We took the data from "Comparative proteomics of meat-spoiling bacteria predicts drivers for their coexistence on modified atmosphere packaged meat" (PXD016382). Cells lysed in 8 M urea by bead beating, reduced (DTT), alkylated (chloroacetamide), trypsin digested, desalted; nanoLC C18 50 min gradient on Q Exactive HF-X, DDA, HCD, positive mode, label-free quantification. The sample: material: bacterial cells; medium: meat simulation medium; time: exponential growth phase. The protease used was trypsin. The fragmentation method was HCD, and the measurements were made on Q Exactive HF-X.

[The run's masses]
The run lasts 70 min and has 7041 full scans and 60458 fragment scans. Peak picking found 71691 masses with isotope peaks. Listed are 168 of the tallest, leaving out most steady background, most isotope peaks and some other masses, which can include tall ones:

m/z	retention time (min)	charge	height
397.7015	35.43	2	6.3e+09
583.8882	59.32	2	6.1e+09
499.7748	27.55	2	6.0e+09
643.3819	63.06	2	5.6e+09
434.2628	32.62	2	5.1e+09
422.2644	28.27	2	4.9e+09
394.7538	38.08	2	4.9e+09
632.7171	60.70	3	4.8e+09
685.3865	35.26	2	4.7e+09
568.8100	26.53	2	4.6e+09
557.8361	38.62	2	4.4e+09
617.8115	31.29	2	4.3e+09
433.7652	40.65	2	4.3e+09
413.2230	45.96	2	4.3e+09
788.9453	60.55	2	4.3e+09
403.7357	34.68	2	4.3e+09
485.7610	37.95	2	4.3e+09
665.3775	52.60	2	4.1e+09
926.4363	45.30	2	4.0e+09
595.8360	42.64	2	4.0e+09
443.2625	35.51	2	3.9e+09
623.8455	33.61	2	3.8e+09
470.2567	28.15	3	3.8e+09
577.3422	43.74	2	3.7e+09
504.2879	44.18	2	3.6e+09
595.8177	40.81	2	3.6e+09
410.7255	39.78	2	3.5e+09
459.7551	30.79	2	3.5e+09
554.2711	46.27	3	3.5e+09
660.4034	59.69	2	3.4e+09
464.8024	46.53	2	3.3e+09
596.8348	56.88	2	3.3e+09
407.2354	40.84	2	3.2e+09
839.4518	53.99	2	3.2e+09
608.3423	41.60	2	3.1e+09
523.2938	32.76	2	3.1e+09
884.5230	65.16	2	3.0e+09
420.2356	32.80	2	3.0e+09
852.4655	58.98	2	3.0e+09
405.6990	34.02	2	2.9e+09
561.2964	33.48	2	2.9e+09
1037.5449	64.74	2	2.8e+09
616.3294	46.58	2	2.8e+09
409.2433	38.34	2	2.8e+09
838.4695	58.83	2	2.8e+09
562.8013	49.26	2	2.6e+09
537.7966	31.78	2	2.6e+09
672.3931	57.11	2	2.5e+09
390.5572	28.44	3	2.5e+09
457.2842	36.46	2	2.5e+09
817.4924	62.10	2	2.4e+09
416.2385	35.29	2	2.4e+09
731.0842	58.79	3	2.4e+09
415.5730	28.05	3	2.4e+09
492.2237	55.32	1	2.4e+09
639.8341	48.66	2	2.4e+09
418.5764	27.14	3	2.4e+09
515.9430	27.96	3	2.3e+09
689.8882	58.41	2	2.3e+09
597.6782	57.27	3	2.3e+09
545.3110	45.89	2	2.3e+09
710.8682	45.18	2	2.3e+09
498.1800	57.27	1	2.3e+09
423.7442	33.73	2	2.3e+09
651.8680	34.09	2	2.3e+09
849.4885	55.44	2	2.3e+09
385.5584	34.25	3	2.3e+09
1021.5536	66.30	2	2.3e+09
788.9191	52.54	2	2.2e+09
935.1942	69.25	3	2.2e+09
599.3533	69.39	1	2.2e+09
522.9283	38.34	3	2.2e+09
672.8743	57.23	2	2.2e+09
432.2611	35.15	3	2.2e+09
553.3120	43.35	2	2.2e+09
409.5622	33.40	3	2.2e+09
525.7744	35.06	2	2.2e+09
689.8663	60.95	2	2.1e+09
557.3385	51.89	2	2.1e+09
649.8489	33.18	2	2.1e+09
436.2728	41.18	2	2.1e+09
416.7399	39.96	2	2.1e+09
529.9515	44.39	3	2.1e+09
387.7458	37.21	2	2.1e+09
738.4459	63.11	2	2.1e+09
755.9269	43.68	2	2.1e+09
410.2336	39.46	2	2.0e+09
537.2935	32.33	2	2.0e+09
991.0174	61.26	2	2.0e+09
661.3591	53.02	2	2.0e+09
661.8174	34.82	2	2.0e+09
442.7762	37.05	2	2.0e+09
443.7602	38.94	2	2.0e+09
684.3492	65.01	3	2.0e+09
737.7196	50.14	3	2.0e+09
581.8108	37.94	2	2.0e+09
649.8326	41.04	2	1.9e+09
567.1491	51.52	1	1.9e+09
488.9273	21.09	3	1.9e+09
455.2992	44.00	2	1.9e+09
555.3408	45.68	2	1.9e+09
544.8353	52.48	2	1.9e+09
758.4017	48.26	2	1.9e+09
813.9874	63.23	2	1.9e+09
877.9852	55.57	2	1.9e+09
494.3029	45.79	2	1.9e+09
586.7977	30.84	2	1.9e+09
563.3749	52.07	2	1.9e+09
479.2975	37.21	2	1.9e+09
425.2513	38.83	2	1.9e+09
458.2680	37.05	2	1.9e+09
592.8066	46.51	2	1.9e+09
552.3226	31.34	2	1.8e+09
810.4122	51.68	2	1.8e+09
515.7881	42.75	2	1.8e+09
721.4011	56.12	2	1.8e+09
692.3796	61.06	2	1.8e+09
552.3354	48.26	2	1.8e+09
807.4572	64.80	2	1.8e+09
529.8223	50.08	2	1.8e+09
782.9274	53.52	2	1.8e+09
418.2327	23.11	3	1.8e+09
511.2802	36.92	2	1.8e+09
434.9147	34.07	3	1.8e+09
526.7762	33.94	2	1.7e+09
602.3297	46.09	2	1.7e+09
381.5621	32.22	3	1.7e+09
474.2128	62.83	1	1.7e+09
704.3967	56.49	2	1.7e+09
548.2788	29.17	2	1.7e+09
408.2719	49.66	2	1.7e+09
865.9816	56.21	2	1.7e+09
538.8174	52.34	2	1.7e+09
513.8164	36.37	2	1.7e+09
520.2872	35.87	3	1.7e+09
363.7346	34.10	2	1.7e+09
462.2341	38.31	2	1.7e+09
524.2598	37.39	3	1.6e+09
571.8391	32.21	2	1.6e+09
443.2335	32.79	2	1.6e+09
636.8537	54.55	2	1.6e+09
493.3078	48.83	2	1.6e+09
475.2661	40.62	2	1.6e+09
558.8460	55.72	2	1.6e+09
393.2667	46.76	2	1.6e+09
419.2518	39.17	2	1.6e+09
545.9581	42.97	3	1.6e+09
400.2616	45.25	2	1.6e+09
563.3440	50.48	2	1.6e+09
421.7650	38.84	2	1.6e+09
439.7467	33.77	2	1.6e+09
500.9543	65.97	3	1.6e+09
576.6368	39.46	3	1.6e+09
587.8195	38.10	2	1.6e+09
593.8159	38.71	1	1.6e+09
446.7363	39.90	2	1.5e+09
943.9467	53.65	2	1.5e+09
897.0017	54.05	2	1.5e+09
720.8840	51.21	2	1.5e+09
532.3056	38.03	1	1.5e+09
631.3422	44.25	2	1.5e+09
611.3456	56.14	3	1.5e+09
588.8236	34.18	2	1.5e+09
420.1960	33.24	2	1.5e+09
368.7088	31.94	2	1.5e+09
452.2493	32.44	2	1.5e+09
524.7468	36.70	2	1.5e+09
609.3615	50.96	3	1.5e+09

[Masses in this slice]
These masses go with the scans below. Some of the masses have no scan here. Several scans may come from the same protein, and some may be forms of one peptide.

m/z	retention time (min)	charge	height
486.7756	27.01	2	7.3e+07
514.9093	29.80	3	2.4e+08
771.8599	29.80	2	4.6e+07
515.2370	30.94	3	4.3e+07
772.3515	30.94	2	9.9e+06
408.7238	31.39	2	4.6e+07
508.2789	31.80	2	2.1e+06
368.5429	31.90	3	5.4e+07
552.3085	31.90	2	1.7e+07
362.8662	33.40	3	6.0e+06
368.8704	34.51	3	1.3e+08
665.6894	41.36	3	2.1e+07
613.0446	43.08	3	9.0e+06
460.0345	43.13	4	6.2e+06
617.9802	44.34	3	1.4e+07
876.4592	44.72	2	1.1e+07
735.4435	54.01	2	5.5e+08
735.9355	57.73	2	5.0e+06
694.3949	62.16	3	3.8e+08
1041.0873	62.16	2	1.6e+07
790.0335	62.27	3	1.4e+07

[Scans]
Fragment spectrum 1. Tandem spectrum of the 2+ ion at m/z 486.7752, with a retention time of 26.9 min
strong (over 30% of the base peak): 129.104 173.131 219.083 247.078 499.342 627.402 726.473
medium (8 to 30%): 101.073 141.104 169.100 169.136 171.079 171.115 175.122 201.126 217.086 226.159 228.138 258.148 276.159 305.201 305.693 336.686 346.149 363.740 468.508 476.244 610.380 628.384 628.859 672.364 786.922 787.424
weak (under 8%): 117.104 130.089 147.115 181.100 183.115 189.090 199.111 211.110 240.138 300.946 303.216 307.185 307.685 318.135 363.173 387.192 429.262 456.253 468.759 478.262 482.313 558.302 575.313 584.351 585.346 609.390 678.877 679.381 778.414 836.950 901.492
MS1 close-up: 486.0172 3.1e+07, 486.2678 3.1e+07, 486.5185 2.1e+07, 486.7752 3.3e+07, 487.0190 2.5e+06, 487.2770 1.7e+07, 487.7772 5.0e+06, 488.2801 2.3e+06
Matched peaks: 175.12 -> y1, 303.22 -> y2, 499.34 -> y4, 627.40 -> y5, 726.47 -> y6, 363.74 -> y6 2+, 429.26 -> y7 2+, 247.08 -> b2, 346.15 -> b3, 482.31 -> y4-NH3, 610.38 -> y5-NH3, 305.69 -> y5-NH3 2+, 219.08 -> a2, 478.26 -> precursor-NH3 2+, 228.14 -> internal-VQ, 101.07 -> imm Q
Best candidate: DMVQPVKR
Chance of being right: 99%
Other possibilities: n/a
Likely also present: APTVSETPKETKPVAEEK, charge 4, m/z 486.02; its peaks: 147.12 -> y1, 169.10 -> b2, 276.16 -> y2, 456.25 -> b5, 476.24 -> y4, 575.31 -> y5, 672.36 -> y6

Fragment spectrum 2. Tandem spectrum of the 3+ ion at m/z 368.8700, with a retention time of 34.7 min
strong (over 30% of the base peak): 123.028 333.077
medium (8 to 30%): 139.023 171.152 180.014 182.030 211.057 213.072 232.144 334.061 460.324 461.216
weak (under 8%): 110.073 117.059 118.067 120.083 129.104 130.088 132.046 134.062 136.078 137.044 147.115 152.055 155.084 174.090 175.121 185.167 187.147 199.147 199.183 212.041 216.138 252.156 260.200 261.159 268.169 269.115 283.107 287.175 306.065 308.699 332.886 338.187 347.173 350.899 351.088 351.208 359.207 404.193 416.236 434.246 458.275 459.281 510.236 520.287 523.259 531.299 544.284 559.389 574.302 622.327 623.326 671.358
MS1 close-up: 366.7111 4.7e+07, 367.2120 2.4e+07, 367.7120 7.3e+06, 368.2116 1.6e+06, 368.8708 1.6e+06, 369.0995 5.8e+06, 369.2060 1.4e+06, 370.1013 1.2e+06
Matched peaks: 175.12 -> y1, 232.14 -> y2, 347.17 -> y3, 174.09 -> y3 2+, 404.19 -> y4, 461.22 -> y5, 574.30 -> y6, 671.36 -> y7, 287.18 -> b3, 434.25 -> b4, 531.30 -> b5, 351.21 -> b7 2+, 416.24 -> b4-H2O, 120.08 -> imm F
Best candidate: ASKFPLGGN[Deamidated]GR
Chance of being right: 98%
Other possibilities: n/a

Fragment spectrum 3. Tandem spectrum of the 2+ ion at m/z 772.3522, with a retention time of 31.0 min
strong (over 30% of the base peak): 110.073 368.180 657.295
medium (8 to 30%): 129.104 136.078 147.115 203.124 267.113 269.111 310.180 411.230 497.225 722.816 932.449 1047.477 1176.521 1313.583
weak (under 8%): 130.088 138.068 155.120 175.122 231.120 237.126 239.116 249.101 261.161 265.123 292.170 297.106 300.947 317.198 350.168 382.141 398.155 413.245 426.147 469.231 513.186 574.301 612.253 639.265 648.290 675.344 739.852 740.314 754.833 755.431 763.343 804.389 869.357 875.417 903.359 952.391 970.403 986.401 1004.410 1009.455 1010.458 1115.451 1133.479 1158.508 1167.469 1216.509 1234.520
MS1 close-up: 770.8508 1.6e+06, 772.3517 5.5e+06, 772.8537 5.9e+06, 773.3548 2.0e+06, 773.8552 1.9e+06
Matched peaks: 147.12 -> y1, 310.18 -> y2, 411.23 -> y3, 574.30 -> y4, 675.34 -> y5, 804.39 -> y6, 932.45 -> y8, 1047.48 -> y9, 1176.52 -> y10, 1313.58 -> y11, 657.30 -> y11 2+, 722.82 -> y12 2+, 231.12 -> b2, 368.18 -> b3, 497.23 -> b4, 612.25 -> b5, 740.31 -> b7, 869.36 -> b8, 970.40 -> b9, 1133.48 -> b10, 1234.52 -> b11, 129.10 -> y1-H2O, 130.09 -> y1-NH3, 292.17 -> y2-H2O, 1158.51 -> y10-H2O, 648.29 -> y11-H2O 2+, 350.17 -> b3-H2O, 952.39 -> b9-H2O, 1216.51 -> b11-H2O, 203.12 -> a2, 469.23 -> a4, 763.34 -> precursor-H2O 2+, 237.13 -> internal-TY-CO, 239.12 -> internal-HE-CO, 249.10 -> internal-HE-H2O, 265.12 -> internal-TY, 267.11 -> internal-HE, 269.11 -> internal-MH, 382.14 -> internal-HEN[Deamidated], 398.16 -> internal-MHE, 513.19 -> internal-MHEN[Deamidated], 110.07 -> imm H, 136.08 -> imm Y
Best candidate: VMHEN[Deamidated]GAETYTYK
Chance of being right: 99%
Other possibilities: n/a

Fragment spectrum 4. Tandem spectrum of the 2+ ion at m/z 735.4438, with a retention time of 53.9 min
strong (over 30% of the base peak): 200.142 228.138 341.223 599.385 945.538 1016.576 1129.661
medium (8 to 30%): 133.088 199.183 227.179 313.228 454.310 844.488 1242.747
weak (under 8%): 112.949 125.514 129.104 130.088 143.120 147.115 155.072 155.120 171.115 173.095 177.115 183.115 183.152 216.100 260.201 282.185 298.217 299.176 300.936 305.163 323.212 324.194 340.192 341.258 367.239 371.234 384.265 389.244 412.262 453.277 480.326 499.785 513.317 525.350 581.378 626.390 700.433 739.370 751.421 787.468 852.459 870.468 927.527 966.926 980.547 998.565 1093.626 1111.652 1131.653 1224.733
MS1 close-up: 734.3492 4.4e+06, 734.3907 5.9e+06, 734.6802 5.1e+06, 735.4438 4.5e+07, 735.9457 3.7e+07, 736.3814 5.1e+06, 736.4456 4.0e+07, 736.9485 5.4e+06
Matched peaks: 147.12 -> y1, 260.20 -> y2, 389.24 -> y3, 599.39 -> y5, 700.43 -> y6, 787.47 -> y7, 844.49 -> y8, 945.54 -> y9, 1016.58 -> y10, 1129.66 -> y11, 1242.75 -> y12, 228.14 -> b2, 341.22 -> b3, 454.31 -> b4, 525.35 -> b5, 626.39 -> b6, 129.10 -> y1-H2O, 130.09 -> y1-NH3, 371.23 -> y3-H2O, 581.38 -> y5-H2O, 927.53 -> y9-H2O, 998.57 -> y10-H2O, 499.79 -> y10-H2O 2+, 1111.65 -> y11-H2O, 1224.73 -> y12-H2O, 323.21 -> b3-H2O, 324.19 -> b3-NH3, 200.14 -> a2, 313.23 -> a3, 173.10 -> internal-AT, 199.18 -> internal-LI-CO, 227.18 -> internal-LI, 298.22 -> internal-IIA, 340.19 -> internal-PIE, 453.28 -> internal-PIEI
Best candidate: NLIIATGSTPIEIK
Chance of being right: 99%
Other possibilities: n/a

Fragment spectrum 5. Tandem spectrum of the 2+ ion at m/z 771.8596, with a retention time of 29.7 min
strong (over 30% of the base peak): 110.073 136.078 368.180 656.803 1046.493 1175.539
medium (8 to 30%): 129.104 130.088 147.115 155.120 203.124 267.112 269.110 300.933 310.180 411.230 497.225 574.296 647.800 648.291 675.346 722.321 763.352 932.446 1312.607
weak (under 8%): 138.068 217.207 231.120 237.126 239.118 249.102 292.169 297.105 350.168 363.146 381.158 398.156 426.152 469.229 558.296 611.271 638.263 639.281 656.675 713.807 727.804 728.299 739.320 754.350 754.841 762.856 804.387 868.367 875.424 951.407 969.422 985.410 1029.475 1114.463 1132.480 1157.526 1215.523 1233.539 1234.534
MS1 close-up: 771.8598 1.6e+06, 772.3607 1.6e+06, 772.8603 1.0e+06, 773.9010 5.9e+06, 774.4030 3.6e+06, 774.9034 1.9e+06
Relative to scan 3, this peptide measures about 0.99 Da lighter. Recurring here: scan 3's b4, y1, y2, y3, y4, y5, y6 and y8. Shifted by that mass: that scan's b5 to 611.27, b8 to 868.37, b9 to 969.42, b10 to 1132.48, b11 to 1233.54.
Matched peaks: 147.12 -> y1, 310.18 -> y2, 411.23 -> y3, 574.30 -> y4, 675.35 -> y5, 804.39 -> y6, 875.42 -> y7, 932.45 -> y8, 1046.49 -> y9, 1175.54 -> y10, 1312.61 -> y11, 656.80 -> y11 2+, 722.32 -> y12 2+, 231.12 -> b2, 368.18 -> b3, 497.23 -> b4, 611.27 -> b5, 868.37 -> b8, 969.42 -> b9, 1132.48 -> b10, 1233.54 -> b11, 129.10 -> y1-H2O, 130.09 -> y1-NH3, 292.17 -> y2-H2O, 1029.48 -> y9-NH3, 1157.53 -> y10-H2O, 647.80 -> y11-H2O 2+, 648.29 -> y11-NH3 2+, 713.81 -> y12-NH3 2+, 350.17 -> b3-H2O, 951.41 -> b9-H2O, 1215.52 -> b11-H2O, 203.12 -> a2, 469.23 -> a4, 762.86 -> precursor-H2O 2+, 763.35 -> precursor-NH3 2+, 239.12 -> internal-HE-CO, 249.10 -> internal-HE-H2O, 267.11 -> internal-HE, 269.11 -> internal-MH, 363.15 -> internal-HEN-H2O, 381.16 -> internal-HEN, 398.16 -> internal-MHE, 110.07 -> imm H, 136.08 -> imm Y, 1234.53 -> b11 isotope
Best candidate: VMHENGAETYTYK
Chance of being right: 99%
Other possibilities: n/a

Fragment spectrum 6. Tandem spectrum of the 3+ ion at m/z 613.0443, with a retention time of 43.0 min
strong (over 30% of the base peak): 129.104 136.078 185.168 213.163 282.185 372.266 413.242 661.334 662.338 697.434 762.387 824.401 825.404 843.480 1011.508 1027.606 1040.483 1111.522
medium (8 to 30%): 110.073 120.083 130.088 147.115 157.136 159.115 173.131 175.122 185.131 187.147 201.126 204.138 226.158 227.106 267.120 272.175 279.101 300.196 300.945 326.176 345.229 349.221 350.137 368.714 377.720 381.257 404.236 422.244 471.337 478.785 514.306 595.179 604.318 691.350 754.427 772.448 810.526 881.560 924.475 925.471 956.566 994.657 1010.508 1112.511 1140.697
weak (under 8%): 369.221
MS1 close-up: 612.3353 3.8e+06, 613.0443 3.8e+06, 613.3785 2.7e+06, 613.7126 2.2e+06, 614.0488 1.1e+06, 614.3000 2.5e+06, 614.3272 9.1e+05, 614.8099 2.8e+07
Matched peaks: 147.12 -> y1, 372.27 -> y3, 471.34 -> y4, 697.43 -> y6, 349.22 -> y6 2+, 810.53 -> y7, 881.56 -> y8, 772.45 -> b7, 843.48 -> b8, 422.24 -> b8 2+, 956.57 -> b9, 478.79 -> b9 2+, 1027.61 -> b10, 514.31 -> b10 2+, 1140.70 -> b11, 129.10 -> y1-H2O, 130.09 -> y1-NH3, 120.08 -> b2-NH3 2+, 754.43 -> b7-H2O, 377.72 -> b7-H2O 2+, 413.24 -> b8-H2O 2+, 282.19 -> internal-ALP, 326.18 -> internal-PEV
Best candidate: RVLNSTTALALPEVPKK
Chance of being right: 99%
Other possibilities: n/a
Likely also present: VLSVYGGSDIGR, charge 2, m/z 611.83; its peaks: 175.12 -> y1, 213.16 -> b2, 300.20 -> b3, 345.23 -> y3, 604.32 -> y6, 661.33 -> y7, 824.40 -> y8, 1010.51 -> y10

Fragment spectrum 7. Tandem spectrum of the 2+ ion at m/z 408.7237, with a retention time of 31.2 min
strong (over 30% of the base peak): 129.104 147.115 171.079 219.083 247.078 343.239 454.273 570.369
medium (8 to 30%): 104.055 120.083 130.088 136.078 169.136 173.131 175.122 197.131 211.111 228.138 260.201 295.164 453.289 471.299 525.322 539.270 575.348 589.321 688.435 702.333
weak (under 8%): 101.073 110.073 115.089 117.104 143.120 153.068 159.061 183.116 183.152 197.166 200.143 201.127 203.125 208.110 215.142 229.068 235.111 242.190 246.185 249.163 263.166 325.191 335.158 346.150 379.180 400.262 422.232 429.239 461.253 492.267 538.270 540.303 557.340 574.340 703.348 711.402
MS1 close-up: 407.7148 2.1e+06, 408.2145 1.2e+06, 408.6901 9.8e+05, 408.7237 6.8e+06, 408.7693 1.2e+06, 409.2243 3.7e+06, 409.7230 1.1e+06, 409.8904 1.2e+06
Relative to scan 1, the neutral mass is about 156.10 Da lighter. Shared peaks include scan 1's b2 and b3. Shifted by that mass: scan 1's y2 to 147.12 (y1 here), y4 to 343.24 (y3 here), y5 to 471.30 (y4 here), y6 to 570.37 (y5 here).
Matched peaks: 147.12 -> y1, 246.19 -> y2, 343.24 -> y3, 471.30 -> y4, 570.37 -> y5, 247.08 -> b2, 346.15 -> b3, 129.10 -> y1-H2O, 130.09 -> y1-NH3, 453.29 -> y4-H2O, 454.27 -> y4-NH3, 229.07 -> b2-H2O, 219.08 -> a2, 169.14 -> internal-PV-CO, 197.13 -> internal-PV, 200.14 -> internal-VQ-CO, 228.14 -> internal-VQ, 325.19 -> internal-VQP, 101.07 -> imm Q, 104.06 -> imm M
Best candidate: DMVQPVK
Chance of being right: 99%
Other possibilities: n/a

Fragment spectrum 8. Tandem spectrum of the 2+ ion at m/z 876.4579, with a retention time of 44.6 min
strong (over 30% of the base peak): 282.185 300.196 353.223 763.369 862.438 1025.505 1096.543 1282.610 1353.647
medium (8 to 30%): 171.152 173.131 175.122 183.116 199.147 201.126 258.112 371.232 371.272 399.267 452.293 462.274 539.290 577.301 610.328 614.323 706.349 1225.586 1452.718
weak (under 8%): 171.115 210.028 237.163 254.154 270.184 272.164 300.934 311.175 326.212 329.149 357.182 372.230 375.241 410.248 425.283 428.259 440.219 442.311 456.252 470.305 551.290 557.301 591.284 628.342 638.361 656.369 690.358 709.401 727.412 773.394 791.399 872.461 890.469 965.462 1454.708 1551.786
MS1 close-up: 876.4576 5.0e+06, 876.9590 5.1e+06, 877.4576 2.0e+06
Matched peaks: 175.12 -> y1, 375.24 -> y3, 462.27 -> y4, 577.30 -> y5, 706.35 -> y6, 763.37 -> y7, 862.44 -> y8, 1025.51 -> y9, 1096.54 -> y10, 1225.59 -> y11, 1282.61 -> y12, 1353.65 -> y13, 1452.72 -> y14, 1551.79 -> y15, 201.13 -> b2, 300.20 -> b3, 399.27 -> b4, 470.31 -> b5, 656.37 -> b7, 727.41 -> b8, 890.47 -> b9, 183.12 -> b2-H2O, 282.19 -> b3-H2O, 452.29 -> b5-H2O, 638.36 -> b7-H2O, 709.40 -> b8-H2O, 872.46 -> b9-H2O, 173.13 -> a2, 371.27 -> a4, 442.31 -> a5, 171.12 -> internal-VA, 171.15 -> internal-VV-CO, 199.15 -> internal-VV, 258.11 -> internal-AGE, 270.18 -> internal-VVA, 329.15 -> internal-AGEA, 357.18 -> internal-VAGE, 371.23 -> internal-TVVA
Best candidate: VTVVAGEAYVGEDSSIR
Chance of being right: 99%
Other possibilities: n/a

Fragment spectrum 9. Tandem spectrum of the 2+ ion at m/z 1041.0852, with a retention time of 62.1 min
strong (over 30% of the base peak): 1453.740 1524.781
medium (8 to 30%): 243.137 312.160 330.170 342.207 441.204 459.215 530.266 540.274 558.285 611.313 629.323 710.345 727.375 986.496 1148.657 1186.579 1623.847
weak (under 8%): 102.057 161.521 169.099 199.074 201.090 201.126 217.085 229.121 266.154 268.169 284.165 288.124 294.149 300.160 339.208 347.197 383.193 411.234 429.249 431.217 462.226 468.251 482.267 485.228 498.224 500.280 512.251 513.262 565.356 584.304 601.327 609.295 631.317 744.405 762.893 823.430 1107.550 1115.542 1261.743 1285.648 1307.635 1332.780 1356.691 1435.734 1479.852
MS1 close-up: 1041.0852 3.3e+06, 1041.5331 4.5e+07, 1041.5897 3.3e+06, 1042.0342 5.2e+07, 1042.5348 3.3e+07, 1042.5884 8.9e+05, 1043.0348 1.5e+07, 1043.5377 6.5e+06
Matched peaks: 565.36 -> y5, 1148.66 -> y12, 1261.74 -> y13, 1332.78 -> y14, 1479.85 -> y15
Best candidate: TSVSNIFAIGDIVAGAPLAHK
Chance of being right: 90%
Other possibilities: n/a
Likely also present: ESLEVAPAVAEYLTFDAEK, charge 2, m/z 1041.53; its peaks: 217.09 -> b2, 330.17 -> b3, 347.20 -> y3, 459.22 -> b4, 462.23 -> y4, 558.29 -> b5, 609.30 -> y5, 629.32 -> b6, 710.35 -> y6, 823.43 -> y7, 986.50 -> y8, 1115.54 -> y9, 1186.58 -> y10, 1285.65 -> y11, 1356.69 -> y12, 1453.74 -> y13, 1524.78 -> y14, 1623.85 -> y15

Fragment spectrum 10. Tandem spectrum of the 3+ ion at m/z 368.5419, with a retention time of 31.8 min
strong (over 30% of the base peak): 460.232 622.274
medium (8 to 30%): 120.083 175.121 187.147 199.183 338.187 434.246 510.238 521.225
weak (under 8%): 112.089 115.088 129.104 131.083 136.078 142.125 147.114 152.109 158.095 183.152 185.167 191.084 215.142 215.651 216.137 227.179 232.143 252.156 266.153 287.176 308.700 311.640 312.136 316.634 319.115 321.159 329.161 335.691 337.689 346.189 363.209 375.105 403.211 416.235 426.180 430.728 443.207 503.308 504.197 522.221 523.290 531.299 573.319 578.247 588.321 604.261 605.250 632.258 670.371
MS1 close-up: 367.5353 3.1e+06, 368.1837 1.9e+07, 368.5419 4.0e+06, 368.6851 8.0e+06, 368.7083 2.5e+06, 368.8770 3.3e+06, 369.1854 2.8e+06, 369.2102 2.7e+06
Against scan 2, the neutral mass is about 0.98 Da lighter. Recurring here: scan 2's b3, b4, b5, y1 and y2. Moved by the same mass: that scan's y3 to 346.19, y4 to 403.21, y5 to 460.23, y6 to 573.32, y7 to 670.37.
Matched peaks: 175.12 -> y1, 232.14 -> y2, 346.19 -> y3, 403.21 -> y4, 460.23 -> y5, 573.32 -> y6, 670.37 -> y7, 335.69 -> y7 2+, 287.18 -> b3, 434.25 -> b4, 531.30 -> b5, 266.15 -> b5 2+, 158.10 -> y1-NH3, 329.16 -> y3-NH3, 443.21 -> y5-NH3, 416.24 -> b4-H2O, 131.08 -> a2, 503.31 -> a5, 363.21 -> internal-SKF, 112.09 -> imm R-NH3, 120.08 -> imm F
Best candidate: ASKFPLGGNGR
Chance of being right: 99%
Other possibilities: n/a

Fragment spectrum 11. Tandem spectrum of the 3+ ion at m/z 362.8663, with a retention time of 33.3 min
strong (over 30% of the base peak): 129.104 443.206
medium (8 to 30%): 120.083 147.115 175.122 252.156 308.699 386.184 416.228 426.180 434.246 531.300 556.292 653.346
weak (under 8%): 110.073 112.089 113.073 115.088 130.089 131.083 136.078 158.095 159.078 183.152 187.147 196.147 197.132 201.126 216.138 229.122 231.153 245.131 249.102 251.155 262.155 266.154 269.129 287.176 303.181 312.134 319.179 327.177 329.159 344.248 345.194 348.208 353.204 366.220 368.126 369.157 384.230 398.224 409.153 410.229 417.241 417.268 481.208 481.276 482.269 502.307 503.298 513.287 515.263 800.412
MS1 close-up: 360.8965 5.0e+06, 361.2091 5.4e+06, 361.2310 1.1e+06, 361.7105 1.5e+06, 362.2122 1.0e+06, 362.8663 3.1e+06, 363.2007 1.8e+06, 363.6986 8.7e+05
Against scan 10, the neutral mass is about 17.03 Da lighter. The peaks in common include scan 10's b3, b4, b5, b5 2+ and y1. Moved by the same mass: that scan's y3 to 329.16, y4 to 386.18, y5 to 443.21, y6 to 556.29, y7 to 653.35.
Matched peaks: 175.12 -> y1, 329.16 -> y3, 386.18 -> y4, 443.21 -> y5, 556.29 -> y6, 653.35 -> y7, 327.18 -> y7 2+, 800.41 -> y8, 159.08 -> b2, 287.18 -> b3, 434.25 -> b4, 531.30 -> b5, 266.15 -> b5 2+, 158.10 -> y1-NH3, 312.13 -> y3-NH3, 369.16 -> y4-NH3, 426.18 -> y5-NH3, 513.29 -> b5-H2O, 131.08 -> a2, 216.14 -> internal-SK, 245.13 -> internal-FP, 112.09 -> imm R-NH3, 120.08 -> imm F
Best candidate: ASKFPLGGN[Ammonia-loss]GR
Chance of being right: 70%
Other possibilities: n/a

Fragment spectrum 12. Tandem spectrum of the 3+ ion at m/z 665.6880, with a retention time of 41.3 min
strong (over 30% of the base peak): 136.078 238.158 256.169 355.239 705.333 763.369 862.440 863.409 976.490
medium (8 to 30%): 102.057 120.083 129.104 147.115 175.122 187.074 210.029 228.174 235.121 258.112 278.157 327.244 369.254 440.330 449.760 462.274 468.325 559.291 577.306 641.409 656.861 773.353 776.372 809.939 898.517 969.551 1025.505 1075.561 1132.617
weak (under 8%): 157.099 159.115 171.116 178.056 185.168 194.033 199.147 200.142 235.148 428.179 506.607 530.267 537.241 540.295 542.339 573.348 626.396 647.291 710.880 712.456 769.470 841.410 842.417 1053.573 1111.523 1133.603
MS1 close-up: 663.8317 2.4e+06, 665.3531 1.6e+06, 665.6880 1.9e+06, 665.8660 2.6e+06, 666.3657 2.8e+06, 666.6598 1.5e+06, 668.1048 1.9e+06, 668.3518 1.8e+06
Matched peaks: 175.12 -> y1, 462.27 -> y4, 577.31 -> y5, 763.37 -> y7, 862.44 -> y8, 1025.51 -> y9, 542.34 -> b5, 641.41 -> b6, 769.47 -> b8, 898.52 -> b9, 449.76 -> b9 2+, 969.55 -> b10, 1132.62 -> b11, 559.29 -> y5-H2O, 258.11 -> internal-AGE, 102.06 -> imm E, 136.08 -> imm Y
Best candidate: NKVTVVAGEAYVGEDSSIR selected as M+1
Chance of being right: 99%
Other possibilities: n/a

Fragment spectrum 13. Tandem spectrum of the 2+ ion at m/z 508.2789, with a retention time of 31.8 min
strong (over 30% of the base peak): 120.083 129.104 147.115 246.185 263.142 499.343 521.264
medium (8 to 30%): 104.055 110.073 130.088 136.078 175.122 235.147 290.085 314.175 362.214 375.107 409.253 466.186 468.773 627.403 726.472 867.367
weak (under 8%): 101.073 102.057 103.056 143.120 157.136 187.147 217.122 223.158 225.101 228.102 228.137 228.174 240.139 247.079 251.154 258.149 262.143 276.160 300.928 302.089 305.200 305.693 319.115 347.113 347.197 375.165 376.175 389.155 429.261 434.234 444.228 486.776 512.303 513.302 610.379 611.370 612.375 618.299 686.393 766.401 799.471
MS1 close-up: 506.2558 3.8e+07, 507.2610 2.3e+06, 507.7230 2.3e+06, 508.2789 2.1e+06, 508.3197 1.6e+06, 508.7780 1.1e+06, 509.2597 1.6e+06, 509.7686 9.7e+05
Compared with scan 1, the neutral mass is about 43.01 Da heavier. Recurring here: scan 1's y1, y4, y5, y6 and y7 2+. Shifted by that mass: that scan's b2 to 290.09, b3 to 389.16.
Matched peaks: 175.12 -> y1, 499.34 -> y4, 627.40 -> y5, 726.47 -> y6, 429.26 -> y7 2+, 290.09 -> b2, 389.16 -> b3, 610.38 -> y5-NH3, 305.69 -> y5-NH3 2+, 101.07 -> imm Q, 104.06 -> imm M
Best candidate: [Carbamyl]-DMVQPVKR
Chance of being right: 75%
Other possibilities: n/a

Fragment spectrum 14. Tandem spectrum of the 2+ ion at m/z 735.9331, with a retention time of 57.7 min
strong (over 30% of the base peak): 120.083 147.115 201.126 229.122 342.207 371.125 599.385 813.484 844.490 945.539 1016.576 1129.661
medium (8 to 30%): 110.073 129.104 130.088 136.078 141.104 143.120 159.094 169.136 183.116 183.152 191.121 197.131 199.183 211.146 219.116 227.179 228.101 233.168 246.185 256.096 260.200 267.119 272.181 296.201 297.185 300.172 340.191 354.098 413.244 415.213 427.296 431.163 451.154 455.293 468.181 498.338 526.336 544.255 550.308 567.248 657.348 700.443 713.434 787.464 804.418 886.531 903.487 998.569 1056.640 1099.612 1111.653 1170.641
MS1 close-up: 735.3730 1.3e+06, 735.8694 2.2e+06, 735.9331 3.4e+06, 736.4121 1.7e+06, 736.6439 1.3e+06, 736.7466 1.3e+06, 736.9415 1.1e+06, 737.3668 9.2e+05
Against scan 4, the neutral mass is about 0.98 Da heavier. Recurring here: that scan's y1, y2, y5, y7, y8, y9, y10 and y11. Moved by the same mass: that scan's b2 to 229.12, b3 to 342.21, b4 to 455.29, b5 to 526.34.
Matched peaks: 147.12 -> y1, 260.20 -> y2, 599.39 -> y5, 787.46 -> y7, 844.49 -> y8, 945.54 -> y9, 1016.58 -> y10, 1129.66 -> y11, 229.12 -> b2, 342.21 -> b3, 455.29 -> b4, 526.34 -> b5, 129.10 -> y1-H2O, 130.09 -> y1-NH3, 998.57 -> y10-H2O, 1111.65 -> y11-H2O, 201.13 -> a2, 427.30 -> a4, 498.34 -> a5, 183.15 -> internal-PI-CO, 199.18 -> internal-LI-CO, 211.15 -> internal-PI, 227.18 -> internal-LI, 340.19 -> internal-PIE
Best candidate: N[Deamidated]LIIATGSTPIEIK
Chance of being right: 98%
Other possibilities: n/a

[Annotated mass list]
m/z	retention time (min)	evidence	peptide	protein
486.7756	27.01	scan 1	DMVQPVKR	lpdA
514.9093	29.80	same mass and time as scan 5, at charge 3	VMHENGAETYTYK	lpdA
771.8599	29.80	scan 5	VMHENGAETYTYK	lpdA
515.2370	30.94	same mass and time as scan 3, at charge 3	VMHEN[Deamidated]GAETYTYK	lpdA
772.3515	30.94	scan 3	VMHEN[Deamidated]GAETYTYK	lpdA
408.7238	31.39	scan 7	DMVQPVK	lpdA
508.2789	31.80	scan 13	[Carbamyl]-DMVQPVKR (uncertain)	lpdA, if the peptide is right
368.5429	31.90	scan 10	ASKFPLGGNGR	lpdA
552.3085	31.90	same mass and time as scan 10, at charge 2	ASKFPLGGNGR	lpdA
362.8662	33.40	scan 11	ASKFPLGGN[Ammonia-loss]GR (uncertain)	lpdA, if the peptide is right
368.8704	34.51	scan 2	ASKFPLGGN[Deamidated]GR	lpdA
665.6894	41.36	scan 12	NKVTVVAGEAYVGEDSSIR selected as M+1	lpdA
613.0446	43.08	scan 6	RVLNSTTALALPEVPKK	lpdA
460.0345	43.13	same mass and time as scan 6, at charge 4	RVLNSTTALALPEVPKK	lpdA
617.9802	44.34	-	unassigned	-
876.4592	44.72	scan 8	VTVVAGEAYVGEDSSIR	lpdA
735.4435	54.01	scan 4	NLIIATGSTPIEIK	lpdA
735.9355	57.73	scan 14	N[Deamidated]LIIATGSTPIEIK	lpdA
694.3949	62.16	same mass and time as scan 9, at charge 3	TSVSNIFAIGDIVAGAPLAHK	lpdA
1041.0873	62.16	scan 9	TSVSNIFAIGDIVAGAPLAHK	lpdA
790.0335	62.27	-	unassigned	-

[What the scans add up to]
- Scans 1, 2, 3, 4, 5, 6, 7, 8, 9, 10, 12 and 14: 9 peptides of Dihydrolipoyl dehydrogenase (lpdA, A0A1D2LH46). These scans cover residues 110-155, 162-178, 218-225, 304-324 and 377-387 of its 467 residues. Scans 11 and 13 may belong here too.